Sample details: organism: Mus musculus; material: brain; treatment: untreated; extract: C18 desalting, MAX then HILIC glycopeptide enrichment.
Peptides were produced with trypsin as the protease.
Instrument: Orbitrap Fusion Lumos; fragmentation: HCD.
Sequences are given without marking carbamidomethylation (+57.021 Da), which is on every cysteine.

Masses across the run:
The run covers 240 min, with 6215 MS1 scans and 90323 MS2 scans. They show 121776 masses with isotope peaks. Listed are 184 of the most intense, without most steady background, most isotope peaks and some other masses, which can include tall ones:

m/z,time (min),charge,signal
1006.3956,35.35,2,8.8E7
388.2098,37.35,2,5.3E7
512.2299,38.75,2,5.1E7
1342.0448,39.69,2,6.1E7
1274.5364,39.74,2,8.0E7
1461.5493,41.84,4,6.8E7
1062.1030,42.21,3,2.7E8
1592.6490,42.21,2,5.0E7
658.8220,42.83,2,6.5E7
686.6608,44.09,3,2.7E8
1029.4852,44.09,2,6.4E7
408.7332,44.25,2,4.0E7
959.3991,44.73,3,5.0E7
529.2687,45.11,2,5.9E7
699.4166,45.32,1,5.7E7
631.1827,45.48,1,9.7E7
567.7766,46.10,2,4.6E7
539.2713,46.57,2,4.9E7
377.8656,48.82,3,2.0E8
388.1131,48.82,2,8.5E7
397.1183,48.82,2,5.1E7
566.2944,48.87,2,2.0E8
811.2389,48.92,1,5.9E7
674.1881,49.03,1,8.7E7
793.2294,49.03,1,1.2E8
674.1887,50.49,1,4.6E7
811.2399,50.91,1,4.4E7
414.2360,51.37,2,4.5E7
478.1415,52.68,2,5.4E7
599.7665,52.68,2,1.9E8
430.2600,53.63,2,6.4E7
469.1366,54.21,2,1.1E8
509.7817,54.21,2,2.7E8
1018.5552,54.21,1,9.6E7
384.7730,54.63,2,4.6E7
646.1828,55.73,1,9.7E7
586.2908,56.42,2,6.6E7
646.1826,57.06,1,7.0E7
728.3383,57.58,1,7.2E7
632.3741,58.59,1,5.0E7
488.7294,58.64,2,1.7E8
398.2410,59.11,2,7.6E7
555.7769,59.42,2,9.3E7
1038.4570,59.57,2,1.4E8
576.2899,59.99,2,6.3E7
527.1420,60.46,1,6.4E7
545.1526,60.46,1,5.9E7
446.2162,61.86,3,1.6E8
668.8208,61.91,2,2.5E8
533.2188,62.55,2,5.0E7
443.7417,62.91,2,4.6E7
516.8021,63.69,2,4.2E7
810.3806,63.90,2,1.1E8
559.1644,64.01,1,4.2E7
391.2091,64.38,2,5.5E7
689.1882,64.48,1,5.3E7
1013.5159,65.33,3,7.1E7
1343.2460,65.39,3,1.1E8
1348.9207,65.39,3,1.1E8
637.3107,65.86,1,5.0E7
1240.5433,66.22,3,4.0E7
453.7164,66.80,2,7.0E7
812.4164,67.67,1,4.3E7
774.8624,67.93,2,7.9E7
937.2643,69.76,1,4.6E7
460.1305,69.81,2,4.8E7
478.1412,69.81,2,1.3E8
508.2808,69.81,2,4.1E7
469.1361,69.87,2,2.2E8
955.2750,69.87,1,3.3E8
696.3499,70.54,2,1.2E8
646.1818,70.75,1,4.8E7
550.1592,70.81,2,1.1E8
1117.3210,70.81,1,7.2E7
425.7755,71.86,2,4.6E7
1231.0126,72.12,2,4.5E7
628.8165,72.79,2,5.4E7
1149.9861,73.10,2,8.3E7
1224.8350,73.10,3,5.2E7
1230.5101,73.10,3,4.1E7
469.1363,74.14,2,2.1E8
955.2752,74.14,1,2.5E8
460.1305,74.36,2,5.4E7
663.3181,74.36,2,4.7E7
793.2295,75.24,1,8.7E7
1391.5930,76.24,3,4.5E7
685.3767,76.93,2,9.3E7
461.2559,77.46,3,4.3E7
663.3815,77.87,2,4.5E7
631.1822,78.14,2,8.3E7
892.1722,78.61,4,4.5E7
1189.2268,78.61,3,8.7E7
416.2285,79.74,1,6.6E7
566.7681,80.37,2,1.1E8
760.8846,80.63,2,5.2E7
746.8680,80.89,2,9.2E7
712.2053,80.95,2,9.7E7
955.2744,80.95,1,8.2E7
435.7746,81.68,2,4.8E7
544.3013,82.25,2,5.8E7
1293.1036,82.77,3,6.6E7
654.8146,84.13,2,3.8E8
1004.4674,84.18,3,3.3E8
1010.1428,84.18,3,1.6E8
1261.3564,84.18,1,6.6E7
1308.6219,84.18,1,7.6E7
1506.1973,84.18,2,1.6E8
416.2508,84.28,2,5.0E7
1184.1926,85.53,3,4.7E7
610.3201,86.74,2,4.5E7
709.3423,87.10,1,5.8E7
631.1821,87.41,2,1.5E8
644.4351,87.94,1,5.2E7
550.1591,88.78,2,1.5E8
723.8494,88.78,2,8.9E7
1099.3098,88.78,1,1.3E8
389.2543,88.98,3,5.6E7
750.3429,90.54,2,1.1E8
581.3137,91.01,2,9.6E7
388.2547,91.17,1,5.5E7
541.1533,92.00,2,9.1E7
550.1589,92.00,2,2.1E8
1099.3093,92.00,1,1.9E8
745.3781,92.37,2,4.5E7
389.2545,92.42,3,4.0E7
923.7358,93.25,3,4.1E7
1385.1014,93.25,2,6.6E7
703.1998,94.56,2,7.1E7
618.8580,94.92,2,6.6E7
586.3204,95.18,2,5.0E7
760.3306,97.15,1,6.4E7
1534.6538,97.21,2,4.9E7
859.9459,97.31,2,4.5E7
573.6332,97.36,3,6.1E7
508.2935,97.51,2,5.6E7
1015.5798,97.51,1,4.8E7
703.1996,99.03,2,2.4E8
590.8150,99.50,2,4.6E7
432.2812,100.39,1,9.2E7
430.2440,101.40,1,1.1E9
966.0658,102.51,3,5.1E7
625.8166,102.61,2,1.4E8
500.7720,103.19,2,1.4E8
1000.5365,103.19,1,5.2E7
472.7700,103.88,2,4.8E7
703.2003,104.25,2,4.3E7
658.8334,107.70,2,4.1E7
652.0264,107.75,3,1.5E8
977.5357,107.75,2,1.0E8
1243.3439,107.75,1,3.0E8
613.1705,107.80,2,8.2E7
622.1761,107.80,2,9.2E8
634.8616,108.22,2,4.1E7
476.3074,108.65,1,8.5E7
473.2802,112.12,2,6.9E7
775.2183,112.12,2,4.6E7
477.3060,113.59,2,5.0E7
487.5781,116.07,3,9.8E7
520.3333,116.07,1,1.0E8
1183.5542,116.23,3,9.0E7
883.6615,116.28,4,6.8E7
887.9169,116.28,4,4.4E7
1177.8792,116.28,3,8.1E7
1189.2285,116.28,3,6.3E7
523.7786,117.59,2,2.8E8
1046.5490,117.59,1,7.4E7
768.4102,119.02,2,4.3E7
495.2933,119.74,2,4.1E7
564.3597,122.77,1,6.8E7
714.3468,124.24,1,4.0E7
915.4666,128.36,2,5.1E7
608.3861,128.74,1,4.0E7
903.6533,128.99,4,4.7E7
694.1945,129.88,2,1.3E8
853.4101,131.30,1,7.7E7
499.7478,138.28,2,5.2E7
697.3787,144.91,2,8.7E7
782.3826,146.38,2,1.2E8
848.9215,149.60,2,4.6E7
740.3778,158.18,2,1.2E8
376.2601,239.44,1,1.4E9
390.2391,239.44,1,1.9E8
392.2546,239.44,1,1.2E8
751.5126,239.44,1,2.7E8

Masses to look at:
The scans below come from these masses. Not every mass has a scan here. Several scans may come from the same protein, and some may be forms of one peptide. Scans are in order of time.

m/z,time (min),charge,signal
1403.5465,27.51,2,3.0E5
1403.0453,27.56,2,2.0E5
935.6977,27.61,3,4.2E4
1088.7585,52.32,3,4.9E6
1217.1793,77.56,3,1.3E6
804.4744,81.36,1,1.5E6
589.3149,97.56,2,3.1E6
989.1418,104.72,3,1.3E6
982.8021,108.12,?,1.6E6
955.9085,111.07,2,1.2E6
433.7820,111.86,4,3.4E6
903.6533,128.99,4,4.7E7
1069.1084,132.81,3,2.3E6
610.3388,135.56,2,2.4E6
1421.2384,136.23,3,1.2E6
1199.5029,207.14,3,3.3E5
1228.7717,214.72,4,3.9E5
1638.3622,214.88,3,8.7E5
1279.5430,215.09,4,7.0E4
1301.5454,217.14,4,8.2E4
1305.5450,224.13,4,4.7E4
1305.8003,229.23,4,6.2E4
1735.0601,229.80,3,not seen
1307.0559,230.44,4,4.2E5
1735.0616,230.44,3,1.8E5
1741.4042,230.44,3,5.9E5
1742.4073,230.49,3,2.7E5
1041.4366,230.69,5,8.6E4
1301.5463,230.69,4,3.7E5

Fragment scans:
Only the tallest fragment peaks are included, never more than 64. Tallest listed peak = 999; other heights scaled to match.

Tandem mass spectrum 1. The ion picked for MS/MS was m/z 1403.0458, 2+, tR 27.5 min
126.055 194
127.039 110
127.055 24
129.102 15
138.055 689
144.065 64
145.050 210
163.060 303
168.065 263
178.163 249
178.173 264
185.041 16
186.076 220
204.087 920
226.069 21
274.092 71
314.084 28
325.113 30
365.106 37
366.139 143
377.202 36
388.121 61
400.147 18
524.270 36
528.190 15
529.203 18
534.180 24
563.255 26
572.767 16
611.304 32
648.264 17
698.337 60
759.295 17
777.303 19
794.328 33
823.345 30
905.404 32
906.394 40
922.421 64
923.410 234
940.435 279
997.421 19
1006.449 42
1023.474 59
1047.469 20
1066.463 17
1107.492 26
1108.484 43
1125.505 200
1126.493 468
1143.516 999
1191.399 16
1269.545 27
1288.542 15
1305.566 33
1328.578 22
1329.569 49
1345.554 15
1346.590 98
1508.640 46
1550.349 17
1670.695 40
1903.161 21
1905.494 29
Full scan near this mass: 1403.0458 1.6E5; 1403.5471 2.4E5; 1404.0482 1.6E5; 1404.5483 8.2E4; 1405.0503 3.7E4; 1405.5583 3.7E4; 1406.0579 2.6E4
ID: QN[+1864.6342]SSFTEK, 90%
Peak labels:
- y1-H2O, 129.102
- ox HexNAc fragment, 138.055
- ox HexNAc fragment, 144.065
- ox HexNAc-2H2O, 168.065
- ox HexNAc-H2O, 186.076
- ox HexNAc, 204.087
- ox HexHexNAc, 366.139
- y3, 377.202
- b4-NH3, 400.147
- y4, 524.270
- ox Hex2HexNAc, 528.190
- y5, 611.304
- b6-NH3, 648.264
- y6, 698.337
- b7-NH3, 777.303
- b7, 794.328
- Y0, 940.435
- Y1, 1143.516
- Y2, 1346.590
- Y3, 1508.640
- Y4, 1670.695

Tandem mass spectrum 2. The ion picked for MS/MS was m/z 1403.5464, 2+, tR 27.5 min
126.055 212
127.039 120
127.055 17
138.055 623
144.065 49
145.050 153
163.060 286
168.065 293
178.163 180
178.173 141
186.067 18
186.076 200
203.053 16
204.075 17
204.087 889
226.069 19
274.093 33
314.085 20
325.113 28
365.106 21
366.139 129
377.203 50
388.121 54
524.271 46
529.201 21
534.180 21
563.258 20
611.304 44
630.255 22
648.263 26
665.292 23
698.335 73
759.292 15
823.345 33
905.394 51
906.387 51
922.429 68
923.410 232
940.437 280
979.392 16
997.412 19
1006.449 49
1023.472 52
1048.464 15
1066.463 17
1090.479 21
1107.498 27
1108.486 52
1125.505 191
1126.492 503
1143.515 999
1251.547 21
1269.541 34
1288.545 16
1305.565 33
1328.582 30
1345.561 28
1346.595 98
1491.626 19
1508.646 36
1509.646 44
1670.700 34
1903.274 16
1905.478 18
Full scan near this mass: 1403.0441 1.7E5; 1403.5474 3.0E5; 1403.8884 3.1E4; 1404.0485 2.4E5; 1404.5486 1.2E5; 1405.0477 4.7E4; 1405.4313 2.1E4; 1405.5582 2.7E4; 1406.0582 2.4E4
ID: QN[+1864.6342]SSFTEK isolated at M+1, 90%
Peak labels:
- ox HexNAc fragment, 138.055
- ox HexNAc fragment, 144.065
- ox HexNAc-2H2O, 168.065
- ox HexNAc-H2O, 186.076
- ox HexNAc, 204.087
- ox HexHexNAc, 366.139
- y3, 377.203
- y4, 524.271
- y5, 611.304
- b6-NH3, 648.263
- b6, 665.292
- y6, 698.335
- Y0, 940.437
- Y1, 1143.515
- Y2, 1346.595
- Y3, 1508.646
- Y3 iso1, 1509.646
- Y4, 1670.700

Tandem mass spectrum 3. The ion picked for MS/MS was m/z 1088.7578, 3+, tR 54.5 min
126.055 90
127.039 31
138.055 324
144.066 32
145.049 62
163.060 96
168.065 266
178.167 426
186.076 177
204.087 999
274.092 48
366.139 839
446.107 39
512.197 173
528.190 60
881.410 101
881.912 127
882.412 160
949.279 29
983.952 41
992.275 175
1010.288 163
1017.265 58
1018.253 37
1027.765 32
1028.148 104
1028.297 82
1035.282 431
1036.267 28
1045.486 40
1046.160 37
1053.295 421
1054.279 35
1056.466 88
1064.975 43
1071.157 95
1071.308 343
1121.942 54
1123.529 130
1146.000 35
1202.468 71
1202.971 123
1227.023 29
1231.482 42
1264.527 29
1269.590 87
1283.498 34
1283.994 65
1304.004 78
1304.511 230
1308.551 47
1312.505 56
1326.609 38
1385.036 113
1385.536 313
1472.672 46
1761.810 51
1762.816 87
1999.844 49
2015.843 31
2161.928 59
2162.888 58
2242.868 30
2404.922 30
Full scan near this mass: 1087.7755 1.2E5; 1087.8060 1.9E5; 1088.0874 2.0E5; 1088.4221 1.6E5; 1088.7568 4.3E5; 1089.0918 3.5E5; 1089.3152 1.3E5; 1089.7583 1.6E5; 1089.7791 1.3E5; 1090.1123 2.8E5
ID: unidentified

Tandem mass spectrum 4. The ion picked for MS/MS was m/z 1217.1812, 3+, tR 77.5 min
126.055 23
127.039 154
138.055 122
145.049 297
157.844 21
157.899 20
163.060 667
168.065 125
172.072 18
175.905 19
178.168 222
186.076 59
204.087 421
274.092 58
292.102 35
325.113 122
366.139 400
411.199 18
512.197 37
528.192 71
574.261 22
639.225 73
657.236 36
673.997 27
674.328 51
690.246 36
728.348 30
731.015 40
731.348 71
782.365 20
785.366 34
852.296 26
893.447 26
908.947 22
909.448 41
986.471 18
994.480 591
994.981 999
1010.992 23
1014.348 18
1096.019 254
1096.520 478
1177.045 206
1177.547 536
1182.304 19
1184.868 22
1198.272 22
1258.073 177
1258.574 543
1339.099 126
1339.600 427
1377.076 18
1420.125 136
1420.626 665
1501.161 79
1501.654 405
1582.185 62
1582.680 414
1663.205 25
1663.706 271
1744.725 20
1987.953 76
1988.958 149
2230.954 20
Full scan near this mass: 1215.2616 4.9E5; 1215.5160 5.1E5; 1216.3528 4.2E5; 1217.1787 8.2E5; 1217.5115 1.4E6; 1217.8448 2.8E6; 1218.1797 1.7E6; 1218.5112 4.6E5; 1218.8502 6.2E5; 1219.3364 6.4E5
ID: unknown

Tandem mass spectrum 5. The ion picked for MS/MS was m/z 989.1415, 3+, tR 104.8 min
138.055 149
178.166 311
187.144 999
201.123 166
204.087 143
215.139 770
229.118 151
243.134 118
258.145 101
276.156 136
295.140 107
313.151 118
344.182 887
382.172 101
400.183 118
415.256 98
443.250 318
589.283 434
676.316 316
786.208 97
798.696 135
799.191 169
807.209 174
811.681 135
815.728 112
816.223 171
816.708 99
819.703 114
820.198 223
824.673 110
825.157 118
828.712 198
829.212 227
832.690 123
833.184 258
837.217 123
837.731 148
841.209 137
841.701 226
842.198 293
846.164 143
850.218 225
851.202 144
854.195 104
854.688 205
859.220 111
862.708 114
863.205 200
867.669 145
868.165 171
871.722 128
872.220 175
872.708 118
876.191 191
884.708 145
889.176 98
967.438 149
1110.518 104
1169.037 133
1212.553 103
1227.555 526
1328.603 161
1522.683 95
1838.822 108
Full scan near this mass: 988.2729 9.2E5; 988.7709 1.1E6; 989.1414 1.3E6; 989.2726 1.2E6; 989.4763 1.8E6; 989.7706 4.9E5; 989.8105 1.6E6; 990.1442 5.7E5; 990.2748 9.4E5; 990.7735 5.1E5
ID: TLEVVSPSQSVTGSAGHTPYYQSPTDEK, 90%
Peak labels:
- a2, 187.144
- internal VT, 201.123
- b2, 215.139
- internal EV, 229.118
- internal LE, 243.134
- y2-H2O, 258.145
- y2, 276.156
- internal PSQ-H2O, 295.140
- internal PSQ, 313.151
- b3, 344.182
- internal SPSQ, 400.183
- a4, 415.256
- b4, 443.250
- y5, 589.283
- y6, 676.316
- y8, 967.438
- y22++, 1169.037
- y23++, 1212.553
- y10, 1227.555
- y11, 1328.603
- y13, 1522.683
- y17, 1838.822

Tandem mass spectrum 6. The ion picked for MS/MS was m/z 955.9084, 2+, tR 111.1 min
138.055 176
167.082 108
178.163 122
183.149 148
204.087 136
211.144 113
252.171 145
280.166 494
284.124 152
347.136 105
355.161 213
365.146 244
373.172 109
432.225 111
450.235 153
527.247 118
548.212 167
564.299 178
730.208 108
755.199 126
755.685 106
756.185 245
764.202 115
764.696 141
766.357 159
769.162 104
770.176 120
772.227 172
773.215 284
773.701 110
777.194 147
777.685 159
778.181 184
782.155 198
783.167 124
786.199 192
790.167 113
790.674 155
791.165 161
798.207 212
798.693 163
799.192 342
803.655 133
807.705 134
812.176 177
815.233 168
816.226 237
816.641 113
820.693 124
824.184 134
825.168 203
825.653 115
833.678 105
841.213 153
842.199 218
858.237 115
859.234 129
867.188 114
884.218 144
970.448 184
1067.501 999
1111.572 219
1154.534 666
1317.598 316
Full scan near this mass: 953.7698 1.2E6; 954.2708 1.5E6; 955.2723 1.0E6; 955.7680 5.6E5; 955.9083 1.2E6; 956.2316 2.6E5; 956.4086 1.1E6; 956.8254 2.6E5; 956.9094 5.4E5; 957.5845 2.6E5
ID: ESS[+79.9663]PLYSPGFSDSTSAAK, 70%; else ES[+79.9663]SPLYSPGFSDSTSAAK, 20%
Positional isomers that this scan does not fully resolve.
Peak labels (top candidate):
- y6, 564.299
- y8, 766.357
- y10, 970.448
- y11, 1067.501
- y12, 1154.534
- y13, 1317.598

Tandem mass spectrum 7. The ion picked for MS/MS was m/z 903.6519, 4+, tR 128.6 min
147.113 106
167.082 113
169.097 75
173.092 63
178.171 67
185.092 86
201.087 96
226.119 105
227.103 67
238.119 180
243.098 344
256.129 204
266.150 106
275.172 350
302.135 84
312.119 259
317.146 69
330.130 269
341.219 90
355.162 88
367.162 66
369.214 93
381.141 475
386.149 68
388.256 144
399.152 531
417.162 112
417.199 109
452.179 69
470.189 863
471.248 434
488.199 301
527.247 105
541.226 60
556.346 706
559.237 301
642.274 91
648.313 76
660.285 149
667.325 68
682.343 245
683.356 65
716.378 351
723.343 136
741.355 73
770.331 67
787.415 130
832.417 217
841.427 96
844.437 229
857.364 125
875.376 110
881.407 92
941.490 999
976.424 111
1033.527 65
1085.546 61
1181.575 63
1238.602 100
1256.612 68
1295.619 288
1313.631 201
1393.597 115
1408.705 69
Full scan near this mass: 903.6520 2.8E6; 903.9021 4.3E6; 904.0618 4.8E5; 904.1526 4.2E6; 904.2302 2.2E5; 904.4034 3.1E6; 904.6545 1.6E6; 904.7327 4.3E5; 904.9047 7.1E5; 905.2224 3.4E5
ID: SPDTSAYCYETMEKITKTPQASTYSYETSDR isolated at M+1, 55%; else none of these, 45%
Peak labels:
- b2-H2O, 167.082
- b2, 185.092
- b5-H2O, 470.189
- b5, 488.199
- b6-H2O, 541.226
- b6, 559.237
- y6, 770.331
- y7, 857.364

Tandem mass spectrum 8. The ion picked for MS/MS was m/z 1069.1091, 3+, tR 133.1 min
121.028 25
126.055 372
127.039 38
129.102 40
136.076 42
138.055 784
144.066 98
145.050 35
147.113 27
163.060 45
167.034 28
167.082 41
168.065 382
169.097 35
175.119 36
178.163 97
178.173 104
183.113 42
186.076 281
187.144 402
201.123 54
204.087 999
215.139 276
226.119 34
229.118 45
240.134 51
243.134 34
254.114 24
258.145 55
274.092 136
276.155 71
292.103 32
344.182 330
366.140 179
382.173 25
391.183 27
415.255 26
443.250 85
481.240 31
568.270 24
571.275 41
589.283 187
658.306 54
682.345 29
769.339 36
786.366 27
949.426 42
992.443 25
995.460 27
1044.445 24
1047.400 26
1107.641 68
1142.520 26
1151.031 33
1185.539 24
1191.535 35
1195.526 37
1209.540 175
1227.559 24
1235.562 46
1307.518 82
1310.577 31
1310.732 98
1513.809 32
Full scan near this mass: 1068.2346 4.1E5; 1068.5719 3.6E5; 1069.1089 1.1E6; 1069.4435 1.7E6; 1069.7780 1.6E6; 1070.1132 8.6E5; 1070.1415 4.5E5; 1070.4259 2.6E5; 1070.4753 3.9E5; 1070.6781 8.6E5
Compared with scan 5, this peptide measures about 239.90 Da heavier. The peaks in common include that scan's b2, b3, b4, y2 and y5.
ID: TLEVVS[+79.9663]PSQSVT[+79.9663]GSAGHTPYYQS[+79.9663]PTDEK, 90%
Peak labels:
- y1-H2O, 129.102
- imm Y, 136.076
- y1, 147.113
- a2, 187.144
- b2, 215.139
- y2-H2O, 258.145
- y2, 276.155
- b3, 344.182
- internal VVS[+79.9663], 366.140
- y3, 391.183
- a4, 415.255
- b4, 443.250
- y5-H2O, 571.275
- y5, 589.283
- y6-H3PO4, 658.306
- y7-H3PO4, 786.366
- y8-H3PO4, 949.426
- y8, 1047.400
- y10-H3PO4, 1209.540
- y10, 1307.518

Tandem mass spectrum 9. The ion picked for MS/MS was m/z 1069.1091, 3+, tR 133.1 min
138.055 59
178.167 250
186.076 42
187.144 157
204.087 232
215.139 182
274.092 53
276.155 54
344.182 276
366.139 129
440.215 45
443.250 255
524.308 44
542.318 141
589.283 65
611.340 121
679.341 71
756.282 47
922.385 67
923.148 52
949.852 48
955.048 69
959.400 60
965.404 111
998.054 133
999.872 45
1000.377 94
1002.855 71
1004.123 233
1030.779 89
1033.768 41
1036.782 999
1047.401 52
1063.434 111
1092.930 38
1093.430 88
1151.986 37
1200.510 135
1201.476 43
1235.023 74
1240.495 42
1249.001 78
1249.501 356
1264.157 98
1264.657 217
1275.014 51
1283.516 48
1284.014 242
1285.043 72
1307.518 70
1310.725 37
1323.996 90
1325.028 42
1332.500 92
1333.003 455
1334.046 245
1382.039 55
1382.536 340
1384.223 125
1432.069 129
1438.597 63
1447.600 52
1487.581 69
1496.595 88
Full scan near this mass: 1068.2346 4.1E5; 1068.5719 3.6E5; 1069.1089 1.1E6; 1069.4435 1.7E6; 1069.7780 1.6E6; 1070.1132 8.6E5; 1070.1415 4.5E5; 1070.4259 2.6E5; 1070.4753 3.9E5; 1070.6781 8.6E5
The same precursor as scan 8 and at about the same time. A modification may sit on another residue here, which would move the fragments between the two sites. Recurring here: that scan's b2, b3, b4, y2, y5, y8 and y10.
ID: TLEVVS[+79.9663]PSQSVTGSAGHT[+79.9663]PYYQS[+79.9663]PTDEK, 65%; else TLEVVS[+79.9663]PSQSVTGS[+79.9663]AGHTPYYQS[+79.9663]PTDEK, 10%; else TLEVVS[+79.9663]PSQSVT[+79.9663]GSAGHTPYYQS[+79.9663]PTDEK, 10%; else none of these, 15%
Positional isomers that this scan does not fully resolve.
Peak labels (top candidate):
- a2, 187.144
- b2, 215.139
- y2, 276.155
- b3, 344.182
- internal VVS[+79.9663], 366.139
- b4, 443.250
- b5-H2O, 524.308
- b5, 542.318
- y5, 589.283
- b6-H3PO4, 611.340
- y6, 756.282
- y17++, 999.872
- y17++ iso1, 1000.377
- y8, 1047.401
- precursor-NH3+++, 1063.434
- y19++, 1092.930
- y19++ iso1, 1093.430
- y22-NH3++, 1240.495
- y22++, 1249.001
- y23-H3PO4++, 1283.516
- y10, 1307.518
- y23-NH3++, 1323.996
- y23++, 1332.500
- y24++, 1382.039
- y26-NH3++, 1487.581

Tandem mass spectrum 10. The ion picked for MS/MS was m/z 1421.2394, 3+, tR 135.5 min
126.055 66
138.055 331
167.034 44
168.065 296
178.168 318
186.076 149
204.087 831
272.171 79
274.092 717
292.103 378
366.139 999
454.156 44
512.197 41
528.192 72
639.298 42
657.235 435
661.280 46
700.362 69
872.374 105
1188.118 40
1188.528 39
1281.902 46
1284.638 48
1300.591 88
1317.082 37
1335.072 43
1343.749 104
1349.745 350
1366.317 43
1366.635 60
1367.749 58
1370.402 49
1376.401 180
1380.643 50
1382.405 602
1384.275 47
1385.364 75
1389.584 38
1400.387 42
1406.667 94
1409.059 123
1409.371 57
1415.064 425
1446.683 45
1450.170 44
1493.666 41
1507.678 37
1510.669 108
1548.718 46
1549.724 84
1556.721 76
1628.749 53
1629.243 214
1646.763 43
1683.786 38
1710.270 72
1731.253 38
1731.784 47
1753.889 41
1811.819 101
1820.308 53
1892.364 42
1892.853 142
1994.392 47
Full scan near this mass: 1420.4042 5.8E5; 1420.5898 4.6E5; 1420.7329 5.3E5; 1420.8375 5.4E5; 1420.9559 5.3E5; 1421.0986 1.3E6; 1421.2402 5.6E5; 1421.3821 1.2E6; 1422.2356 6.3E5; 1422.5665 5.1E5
ID: none found

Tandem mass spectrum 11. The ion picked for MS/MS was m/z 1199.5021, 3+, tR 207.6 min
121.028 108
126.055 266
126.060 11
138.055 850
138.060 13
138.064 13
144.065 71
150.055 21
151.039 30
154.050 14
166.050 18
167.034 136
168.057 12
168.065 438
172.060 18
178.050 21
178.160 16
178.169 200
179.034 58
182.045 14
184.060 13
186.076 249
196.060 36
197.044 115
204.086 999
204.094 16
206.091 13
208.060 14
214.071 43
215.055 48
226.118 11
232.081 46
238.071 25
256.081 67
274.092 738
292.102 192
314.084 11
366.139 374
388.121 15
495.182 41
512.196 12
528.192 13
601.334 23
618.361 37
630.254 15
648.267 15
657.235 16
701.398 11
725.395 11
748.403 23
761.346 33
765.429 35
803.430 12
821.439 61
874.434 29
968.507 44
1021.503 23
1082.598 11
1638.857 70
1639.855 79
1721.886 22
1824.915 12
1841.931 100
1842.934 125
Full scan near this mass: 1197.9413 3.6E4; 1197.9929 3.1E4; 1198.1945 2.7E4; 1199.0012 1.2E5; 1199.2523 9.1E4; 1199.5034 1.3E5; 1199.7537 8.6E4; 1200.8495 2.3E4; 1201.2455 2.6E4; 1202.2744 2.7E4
ID: unidentified

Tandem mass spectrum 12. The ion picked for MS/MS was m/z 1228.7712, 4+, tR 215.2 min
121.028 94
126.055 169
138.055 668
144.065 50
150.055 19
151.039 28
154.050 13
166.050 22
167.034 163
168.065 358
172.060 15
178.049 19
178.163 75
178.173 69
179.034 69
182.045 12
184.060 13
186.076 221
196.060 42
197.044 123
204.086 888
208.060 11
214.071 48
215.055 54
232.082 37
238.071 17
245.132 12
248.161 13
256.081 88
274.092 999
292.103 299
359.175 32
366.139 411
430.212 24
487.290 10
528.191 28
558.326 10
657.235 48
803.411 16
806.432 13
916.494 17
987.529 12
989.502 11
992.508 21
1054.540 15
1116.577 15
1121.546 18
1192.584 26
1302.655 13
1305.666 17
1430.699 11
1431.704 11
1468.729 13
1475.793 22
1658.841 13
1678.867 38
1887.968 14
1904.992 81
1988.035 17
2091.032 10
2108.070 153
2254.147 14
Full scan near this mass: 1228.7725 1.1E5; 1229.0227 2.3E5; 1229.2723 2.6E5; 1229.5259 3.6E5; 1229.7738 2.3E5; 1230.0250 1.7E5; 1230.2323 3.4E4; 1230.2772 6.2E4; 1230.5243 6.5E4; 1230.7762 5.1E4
ID: LMNAPLYLAEWQN[+3007.0580]ITK, 90%
Peak labels:
- ox HexNAc fragment, 138.055
- ox HexNAc fragment, 144.065
- ox HexNAc-2H2O, 168.065
- ox HexNAc-H2O, 186.076
- ox HexNAc, 204.086
- b2, 245.132
- y2, 248.161
- ox NeuAc-H2O, 274.092
- ox NeuAc, 292.103
- b3, 359.175
- ox HexHexNAc, 366.139
- b4, 430.212
- internal PLYL, 487.290
- ox Hex2HexNAc, 528.191
- internal PLYLA, 558.326
- ox HexHexNAcNeuAc, 657.235
- b7, 803.411
- b8, 916.494
- b9, 987.529
- y8, 989.502
- Y1++, 1054.540
- b10, 1116.577
- b11, 1302.655
- y12, 1475.793
- Y0, 1904.992
- Y1, 2108.070
- Y1+Fuc, 2254.147

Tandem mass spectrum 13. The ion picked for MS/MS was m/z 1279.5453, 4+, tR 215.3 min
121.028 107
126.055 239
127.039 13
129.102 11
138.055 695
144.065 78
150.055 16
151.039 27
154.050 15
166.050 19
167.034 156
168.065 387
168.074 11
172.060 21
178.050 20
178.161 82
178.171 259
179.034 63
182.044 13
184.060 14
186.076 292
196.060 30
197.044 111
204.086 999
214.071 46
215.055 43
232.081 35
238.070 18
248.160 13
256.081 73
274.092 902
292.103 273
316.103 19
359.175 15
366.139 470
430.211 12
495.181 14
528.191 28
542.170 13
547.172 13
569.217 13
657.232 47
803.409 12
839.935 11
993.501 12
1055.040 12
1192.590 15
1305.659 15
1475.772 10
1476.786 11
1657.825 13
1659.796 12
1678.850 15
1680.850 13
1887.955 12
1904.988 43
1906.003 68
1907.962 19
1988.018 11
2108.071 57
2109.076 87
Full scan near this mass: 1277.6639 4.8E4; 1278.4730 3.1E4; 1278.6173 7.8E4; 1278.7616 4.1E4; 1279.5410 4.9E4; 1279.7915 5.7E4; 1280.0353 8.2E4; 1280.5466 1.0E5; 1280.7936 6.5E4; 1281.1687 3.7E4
ID: LMNAPLYLAEWQNITK, glycosylated (about 3210 Da of glycan, composition uncertain), 90%
Peak labels:
- y1-H2O, 129.102
- ox HexNAc fragment, 138.055
- ox HexNAc fragment, 144.065
- ox HexNAc-2H2O, 168.065
- ox HexNAc-H2O, 186.076
- ox HexNAc, 204.086
- y2, 248.160
- ox NeuAc-H2O, 274.092
- ox NeuAc, 292.103
- b3, 359.175
- ox HexHexNAc, 366.139
- b4, 430.211
- ox Hex2HexNAc, 528.191
- ox HexHexNAcNeuAc, 657.232
- b7, 803.409
- y12, 1475.772
- y12 iso1, 1476.786
- b14, 1657.825
- Y0, 1904.988
- Y0 iso1, 1906.003
- Y1, 2108.071
- Y1 iso1, 2109.076

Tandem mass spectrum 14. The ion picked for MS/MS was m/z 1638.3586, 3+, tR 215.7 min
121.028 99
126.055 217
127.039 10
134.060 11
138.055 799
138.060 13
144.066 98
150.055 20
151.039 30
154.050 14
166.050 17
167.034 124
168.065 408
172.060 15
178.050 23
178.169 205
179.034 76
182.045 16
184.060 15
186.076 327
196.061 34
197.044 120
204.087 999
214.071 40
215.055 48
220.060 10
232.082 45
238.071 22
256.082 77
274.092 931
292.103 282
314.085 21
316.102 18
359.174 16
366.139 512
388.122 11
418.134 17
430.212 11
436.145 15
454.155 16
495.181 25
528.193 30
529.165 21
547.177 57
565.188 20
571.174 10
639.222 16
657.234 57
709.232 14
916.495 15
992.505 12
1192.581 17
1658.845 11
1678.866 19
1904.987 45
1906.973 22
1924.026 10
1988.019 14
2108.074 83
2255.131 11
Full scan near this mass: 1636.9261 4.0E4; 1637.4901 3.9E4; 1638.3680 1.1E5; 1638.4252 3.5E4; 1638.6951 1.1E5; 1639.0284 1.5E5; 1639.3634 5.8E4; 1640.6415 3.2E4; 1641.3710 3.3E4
ID: LMNAPLYLAEWQNITK with an N-glycan of about 3008 Da, composition not settled, 90%
Peak labels:
- ox HexNAc fragment, 138.055
- ox HexNAc fragment, 144.066
- ox HexNAc-2H2O, 168.065
- ox HexNAc-H2O, 186.076
- ox HexNAc, 204.087
- ox NeuAc-H2O, 274.092
- ox NeuAc, 292.103
- b3, 359.174
- ox HexHexNAc, 366.139
- b4, 430.212
- ox Hex2HexNAc, 528.193
- ox HexHexNAcNeuAc, 657.234
- b8, 916.495
- Y0, 1904.987
- Y1, 2108.074

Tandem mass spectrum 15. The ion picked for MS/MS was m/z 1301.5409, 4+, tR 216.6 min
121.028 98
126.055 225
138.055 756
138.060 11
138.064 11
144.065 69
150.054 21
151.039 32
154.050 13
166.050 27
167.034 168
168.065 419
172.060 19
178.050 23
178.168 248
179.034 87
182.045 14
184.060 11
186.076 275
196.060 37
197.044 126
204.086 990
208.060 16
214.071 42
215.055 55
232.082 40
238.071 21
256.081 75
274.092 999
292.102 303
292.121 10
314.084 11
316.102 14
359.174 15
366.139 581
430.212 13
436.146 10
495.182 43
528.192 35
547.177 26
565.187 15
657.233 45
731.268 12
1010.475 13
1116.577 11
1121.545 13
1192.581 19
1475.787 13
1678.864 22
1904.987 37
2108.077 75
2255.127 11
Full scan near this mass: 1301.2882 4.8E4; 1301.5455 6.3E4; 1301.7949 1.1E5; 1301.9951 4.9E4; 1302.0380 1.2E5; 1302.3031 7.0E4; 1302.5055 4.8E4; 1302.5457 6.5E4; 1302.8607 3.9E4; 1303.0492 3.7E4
ID: LMNAPLYLAEWQNITK carrying about 3298 Da of N-glycan of unsettled composition, 90%
Peak labels:
- ox HexNAc fragment, 138.055
- ox HexNAc fragment, 144.065
- ox HexNAc-2H2O, 168.065
- ox HexNAc-H2O, 186.076
- ox HexNAc, 204.086
- ox NeuAc-H2O, 274.092
- ox NeuAc, 292.102
- b3, 359.174
- ox HexHexNAc, 366.139
- b4, 430.212
- ox Hex2HexNAc, 528.192
- ox HexHexNAcNeuAc, 657.233
- b10, 1116.577
- y12, 1475.787
- Y0, 1904.987
- Y1, 2108.077

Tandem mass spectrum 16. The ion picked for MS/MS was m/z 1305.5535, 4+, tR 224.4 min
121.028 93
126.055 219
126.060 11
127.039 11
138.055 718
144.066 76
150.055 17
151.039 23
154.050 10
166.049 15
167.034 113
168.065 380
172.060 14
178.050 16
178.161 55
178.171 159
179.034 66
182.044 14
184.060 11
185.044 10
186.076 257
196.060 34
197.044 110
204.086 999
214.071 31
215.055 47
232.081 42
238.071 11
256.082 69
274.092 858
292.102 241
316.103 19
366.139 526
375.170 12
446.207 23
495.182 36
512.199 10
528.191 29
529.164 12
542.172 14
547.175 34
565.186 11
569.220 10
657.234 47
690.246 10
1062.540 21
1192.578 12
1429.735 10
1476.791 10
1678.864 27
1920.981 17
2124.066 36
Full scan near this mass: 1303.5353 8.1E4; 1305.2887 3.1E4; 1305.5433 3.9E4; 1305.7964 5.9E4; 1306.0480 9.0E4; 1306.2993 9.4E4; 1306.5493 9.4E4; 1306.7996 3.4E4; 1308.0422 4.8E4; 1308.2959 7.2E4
ID: no reliable match

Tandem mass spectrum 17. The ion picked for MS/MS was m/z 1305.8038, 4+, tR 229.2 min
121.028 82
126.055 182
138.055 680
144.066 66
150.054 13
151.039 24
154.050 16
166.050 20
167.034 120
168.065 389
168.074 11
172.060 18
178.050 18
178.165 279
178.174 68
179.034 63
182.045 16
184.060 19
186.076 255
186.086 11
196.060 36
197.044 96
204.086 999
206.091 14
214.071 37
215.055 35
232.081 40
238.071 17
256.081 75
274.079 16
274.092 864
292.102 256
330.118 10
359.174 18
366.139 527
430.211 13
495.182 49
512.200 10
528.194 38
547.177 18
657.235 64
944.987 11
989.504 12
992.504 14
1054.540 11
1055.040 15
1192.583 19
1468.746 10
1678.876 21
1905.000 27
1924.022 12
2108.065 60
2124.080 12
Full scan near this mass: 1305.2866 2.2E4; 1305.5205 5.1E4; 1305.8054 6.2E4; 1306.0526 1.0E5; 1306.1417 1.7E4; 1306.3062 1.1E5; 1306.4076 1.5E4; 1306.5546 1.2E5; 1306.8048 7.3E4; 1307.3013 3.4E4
ID: LMNAPLYLAEWQNITK plus an N-glycan near 3315 Da; its composition is open, 90%
Peak labels:
- ox HexNAc fragment, 138.055
- ox HexNAc fragment, 144.066
- ox HexNAc-2H2O, 168.065
- ox HexNAc-H2O, 186.076
- internal NA, 186.086
- ox HexNAc, 204.086
- ox NeuAc-H2O, 274.092
- ox NeuAc, 292.102
- b3, 359.174
- ox HexHexNAc, 366.139
- b4, 430.211
- ox HexHexNAcFuc, 512.200
- ox Hex2HexNAc, 528.194
- ox HexHexNAcNeuAc, 657.235
- y8, 989.504
- Y1++, 1054.540
- Y1++ iso1, 1055.040
- Y0, 1905.000
- Y1, 2108.065

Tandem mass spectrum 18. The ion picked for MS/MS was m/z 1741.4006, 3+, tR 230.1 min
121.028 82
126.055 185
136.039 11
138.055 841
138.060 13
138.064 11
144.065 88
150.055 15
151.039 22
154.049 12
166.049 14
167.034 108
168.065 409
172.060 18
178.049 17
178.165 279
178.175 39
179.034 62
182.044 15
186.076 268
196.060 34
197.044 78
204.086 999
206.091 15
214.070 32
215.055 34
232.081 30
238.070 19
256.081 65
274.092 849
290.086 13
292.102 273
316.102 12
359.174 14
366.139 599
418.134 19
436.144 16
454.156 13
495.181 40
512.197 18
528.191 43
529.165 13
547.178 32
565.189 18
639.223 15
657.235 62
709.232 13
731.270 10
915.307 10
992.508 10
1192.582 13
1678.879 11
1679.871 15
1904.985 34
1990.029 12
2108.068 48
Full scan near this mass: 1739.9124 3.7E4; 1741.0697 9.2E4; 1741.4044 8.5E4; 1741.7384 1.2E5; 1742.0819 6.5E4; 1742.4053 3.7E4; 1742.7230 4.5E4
ID: not identified

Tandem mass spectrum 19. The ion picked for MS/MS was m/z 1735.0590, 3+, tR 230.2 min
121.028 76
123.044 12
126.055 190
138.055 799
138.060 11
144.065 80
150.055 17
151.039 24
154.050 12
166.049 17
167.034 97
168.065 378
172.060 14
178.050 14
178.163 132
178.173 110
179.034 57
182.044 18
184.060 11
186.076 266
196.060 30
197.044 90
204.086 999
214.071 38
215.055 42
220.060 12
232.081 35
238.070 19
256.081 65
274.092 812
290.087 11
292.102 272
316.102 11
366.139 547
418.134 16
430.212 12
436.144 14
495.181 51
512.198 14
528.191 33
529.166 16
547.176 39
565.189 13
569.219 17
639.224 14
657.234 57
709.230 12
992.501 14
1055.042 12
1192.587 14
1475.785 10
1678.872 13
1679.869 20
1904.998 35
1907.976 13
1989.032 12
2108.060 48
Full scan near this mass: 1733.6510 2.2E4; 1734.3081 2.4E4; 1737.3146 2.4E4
ID: unknown

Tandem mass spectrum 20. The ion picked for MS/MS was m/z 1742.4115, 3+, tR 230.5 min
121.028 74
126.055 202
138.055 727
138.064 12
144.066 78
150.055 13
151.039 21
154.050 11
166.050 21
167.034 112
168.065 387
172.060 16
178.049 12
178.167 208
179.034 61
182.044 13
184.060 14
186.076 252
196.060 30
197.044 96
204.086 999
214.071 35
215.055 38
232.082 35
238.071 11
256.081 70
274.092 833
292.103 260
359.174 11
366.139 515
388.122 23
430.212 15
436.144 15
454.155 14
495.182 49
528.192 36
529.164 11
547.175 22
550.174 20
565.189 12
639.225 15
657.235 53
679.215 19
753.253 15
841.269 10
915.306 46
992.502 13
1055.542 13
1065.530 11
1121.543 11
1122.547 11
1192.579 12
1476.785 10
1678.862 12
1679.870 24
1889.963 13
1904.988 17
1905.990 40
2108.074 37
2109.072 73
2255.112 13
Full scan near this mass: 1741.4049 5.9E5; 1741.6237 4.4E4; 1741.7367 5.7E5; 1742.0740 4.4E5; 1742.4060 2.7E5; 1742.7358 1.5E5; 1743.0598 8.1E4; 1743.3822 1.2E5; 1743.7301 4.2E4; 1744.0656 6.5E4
ID: unassigned

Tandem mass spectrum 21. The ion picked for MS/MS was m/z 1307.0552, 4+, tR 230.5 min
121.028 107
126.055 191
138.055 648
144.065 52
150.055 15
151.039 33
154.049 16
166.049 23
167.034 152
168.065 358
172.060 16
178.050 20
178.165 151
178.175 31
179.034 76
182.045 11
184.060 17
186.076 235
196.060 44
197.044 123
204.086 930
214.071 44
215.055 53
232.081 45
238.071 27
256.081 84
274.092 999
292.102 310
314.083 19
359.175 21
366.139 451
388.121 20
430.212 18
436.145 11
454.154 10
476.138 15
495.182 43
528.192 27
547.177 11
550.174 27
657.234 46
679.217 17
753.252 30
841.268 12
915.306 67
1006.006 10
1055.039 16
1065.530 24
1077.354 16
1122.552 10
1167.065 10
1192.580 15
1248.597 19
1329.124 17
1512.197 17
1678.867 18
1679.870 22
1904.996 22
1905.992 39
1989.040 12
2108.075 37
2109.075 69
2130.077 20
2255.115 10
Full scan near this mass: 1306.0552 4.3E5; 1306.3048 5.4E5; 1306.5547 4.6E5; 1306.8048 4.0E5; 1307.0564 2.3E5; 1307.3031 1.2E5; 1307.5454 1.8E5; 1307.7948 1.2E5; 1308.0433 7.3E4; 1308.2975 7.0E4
ID: not identified

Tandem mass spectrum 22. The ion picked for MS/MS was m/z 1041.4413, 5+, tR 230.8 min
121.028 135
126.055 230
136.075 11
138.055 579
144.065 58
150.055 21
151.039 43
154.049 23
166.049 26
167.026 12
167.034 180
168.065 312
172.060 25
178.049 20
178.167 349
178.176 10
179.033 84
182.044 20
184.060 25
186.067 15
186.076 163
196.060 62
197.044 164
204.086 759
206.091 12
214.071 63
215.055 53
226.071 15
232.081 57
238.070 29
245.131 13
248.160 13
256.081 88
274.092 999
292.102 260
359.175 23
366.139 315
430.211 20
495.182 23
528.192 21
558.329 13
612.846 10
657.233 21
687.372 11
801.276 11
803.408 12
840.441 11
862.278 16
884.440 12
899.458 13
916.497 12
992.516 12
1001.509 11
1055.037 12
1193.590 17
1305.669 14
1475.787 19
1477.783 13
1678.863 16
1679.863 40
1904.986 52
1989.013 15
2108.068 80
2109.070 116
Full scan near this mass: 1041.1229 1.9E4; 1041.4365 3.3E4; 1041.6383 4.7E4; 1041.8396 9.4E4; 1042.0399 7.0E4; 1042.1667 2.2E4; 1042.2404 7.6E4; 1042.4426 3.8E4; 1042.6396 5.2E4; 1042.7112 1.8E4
ID: LMNAPLYLAEWQNITK with an N-glycan of about 3298 Da, composition not settled, 90%
Peak labels:
- imm Y, 136.075
- ox HexNAc fragment, 138.055
- ox HexNAc fragment, 144.065
- ox HexNAc-2H2O, 168.065
- ox HexNAc-H2O, 186.076
- ox HexNAc, 204.086
- b2, 245.131
- y2, 248.160
- ox NeuAc-H2O, 274.092
- ox NeuAc, 292.102
- b3, 359.175
- ox HexHexNAc, 366.139
- b4, 430.211
- ox Hex2HexNAc, 528.192
- internal PLYLA, 558.329
- ox HexHexNAcNeuAc, 657.233
- internal PLYLAE, 687.372
- b7, 803.408
- b8, 916.497
- y12, 1475.787
- Y0, 1904.986
- Y1, 2108.068
- Y1 iso1, 2109.070

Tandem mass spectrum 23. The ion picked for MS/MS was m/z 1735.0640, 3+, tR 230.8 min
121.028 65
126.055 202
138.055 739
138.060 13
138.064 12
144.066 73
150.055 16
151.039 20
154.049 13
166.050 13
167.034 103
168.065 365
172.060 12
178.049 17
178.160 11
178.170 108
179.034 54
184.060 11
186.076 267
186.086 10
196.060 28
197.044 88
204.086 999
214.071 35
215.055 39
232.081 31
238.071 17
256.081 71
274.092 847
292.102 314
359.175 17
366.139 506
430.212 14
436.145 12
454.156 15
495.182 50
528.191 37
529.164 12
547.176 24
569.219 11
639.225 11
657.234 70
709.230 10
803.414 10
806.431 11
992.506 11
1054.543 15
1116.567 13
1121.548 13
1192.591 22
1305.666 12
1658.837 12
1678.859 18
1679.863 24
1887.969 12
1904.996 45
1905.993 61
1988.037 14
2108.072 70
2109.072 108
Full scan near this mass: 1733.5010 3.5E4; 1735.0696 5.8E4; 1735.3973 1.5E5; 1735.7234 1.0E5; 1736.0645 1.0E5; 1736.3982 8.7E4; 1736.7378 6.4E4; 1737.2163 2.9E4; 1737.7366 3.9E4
ID: LMNAPLYLAEWQNITK with an N-glycan of about 3298 Da, composition not settled, 90%
Peak labels:
- ox HexNAc fragment, 138.055
- ox HexNAc fragment, 144.066
- ox HexNAc-2H2O, 168.065
- ox HexNAc-H2O, 186.076
- internal NA, 186.086
- ox HexNAc, 204.086
- ox NeuAc-H2O, 274.092
- ox NeuAc, 292.102
- b3, 359.175
- ox HexHexNAc, 366.139
- b4, 430.212
- ox Hex2HexNAc, 528.191
- ox HexHexNAcNeuAc, 657.234
- b7, 803.414
- Y1++, 1054.543
- b10, 1116.567
- Y0, 1904.996
- Y0 iso1, 1905.993
- Y1, 2108.072
- Y1 iso1, 2109.072

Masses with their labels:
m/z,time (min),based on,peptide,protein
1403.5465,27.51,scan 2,QN[+1864.6342]SSFTEK isolated at M+1,Abca2
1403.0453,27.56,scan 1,QN[+1864.6342]SSFTEK,Abca2
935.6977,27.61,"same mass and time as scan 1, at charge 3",QN[+1864.6342]SSFTEK,Abca2
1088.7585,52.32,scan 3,not assigned,-
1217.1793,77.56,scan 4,not assigned,-
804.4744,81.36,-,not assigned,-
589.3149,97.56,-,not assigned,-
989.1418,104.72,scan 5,TLEVVSPSQSVTGSAGHTPYYQSPTDEK,Map1b
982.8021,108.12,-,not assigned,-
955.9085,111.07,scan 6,ESS[+79.9663]PLYSPGFSDSTSAAK (site uncertain),Map1b
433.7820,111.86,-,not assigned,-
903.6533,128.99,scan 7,SPDTSAYCYETMEKITKTPQASTYSYETSDR isolated at M+1 (uncertain),"Map1b, if the peptide is right"
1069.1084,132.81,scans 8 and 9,TLEVVS[+79.9663]PSQSVT[+79.9663]GSAGHTPYYQS[+79.9663]PTDEK,Map1b
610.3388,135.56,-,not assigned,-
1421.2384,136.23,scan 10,not assigned,-
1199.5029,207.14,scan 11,not assigned,-
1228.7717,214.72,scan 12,LMNAPLYLAEWQN[+3007.0580]ITK,Slc3a2
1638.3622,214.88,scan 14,LMNAPLYLAEWQNITK carrying about 3008 Da of N-glycan of unsettled composition,Slc3a2
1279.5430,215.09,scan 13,"LMNAPLYLAEWQNITK with an N-glycan of about 3210 Da, composition not settled",Slc3a2
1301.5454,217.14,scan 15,"LMNAPLYLAEWQNITK, glycosylated (about 3298 Da of glycan, composition uncertain)",Slc3a2
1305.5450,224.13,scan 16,not assigned,-
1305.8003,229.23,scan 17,"LMNAPLYLAEWQNITK with an N-glycan of about 3315 Da, composition not settled",Slc3a2
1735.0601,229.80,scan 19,not assigned,-
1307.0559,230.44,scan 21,not assigned,-
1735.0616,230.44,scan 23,"LMNAPLYLAEWQNITK, glycosylated (about 3298 Da of glycan, composition uncertain)",Slc3a2
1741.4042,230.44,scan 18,not assigned,-
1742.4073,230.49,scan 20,not assigned,-
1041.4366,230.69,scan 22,"LMNAPLYLAEWQNITK, glycosylated (about 3298 Da of glycan, composition uncertain)",Slc3a2
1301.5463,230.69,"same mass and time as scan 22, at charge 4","LMNAPLYLAEWQNITK with an N-glycan of about 3298 Da, composition not settled",Slc3a2

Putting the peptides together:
- Scans 5, 6, 8 and 9: 2 peptides of Microtubule-associated protein 1B (Map1b, P14873). These scans cover residues 1312-1339 and 1787-1804 of its 2464 residues. Scan 7 may belong here too.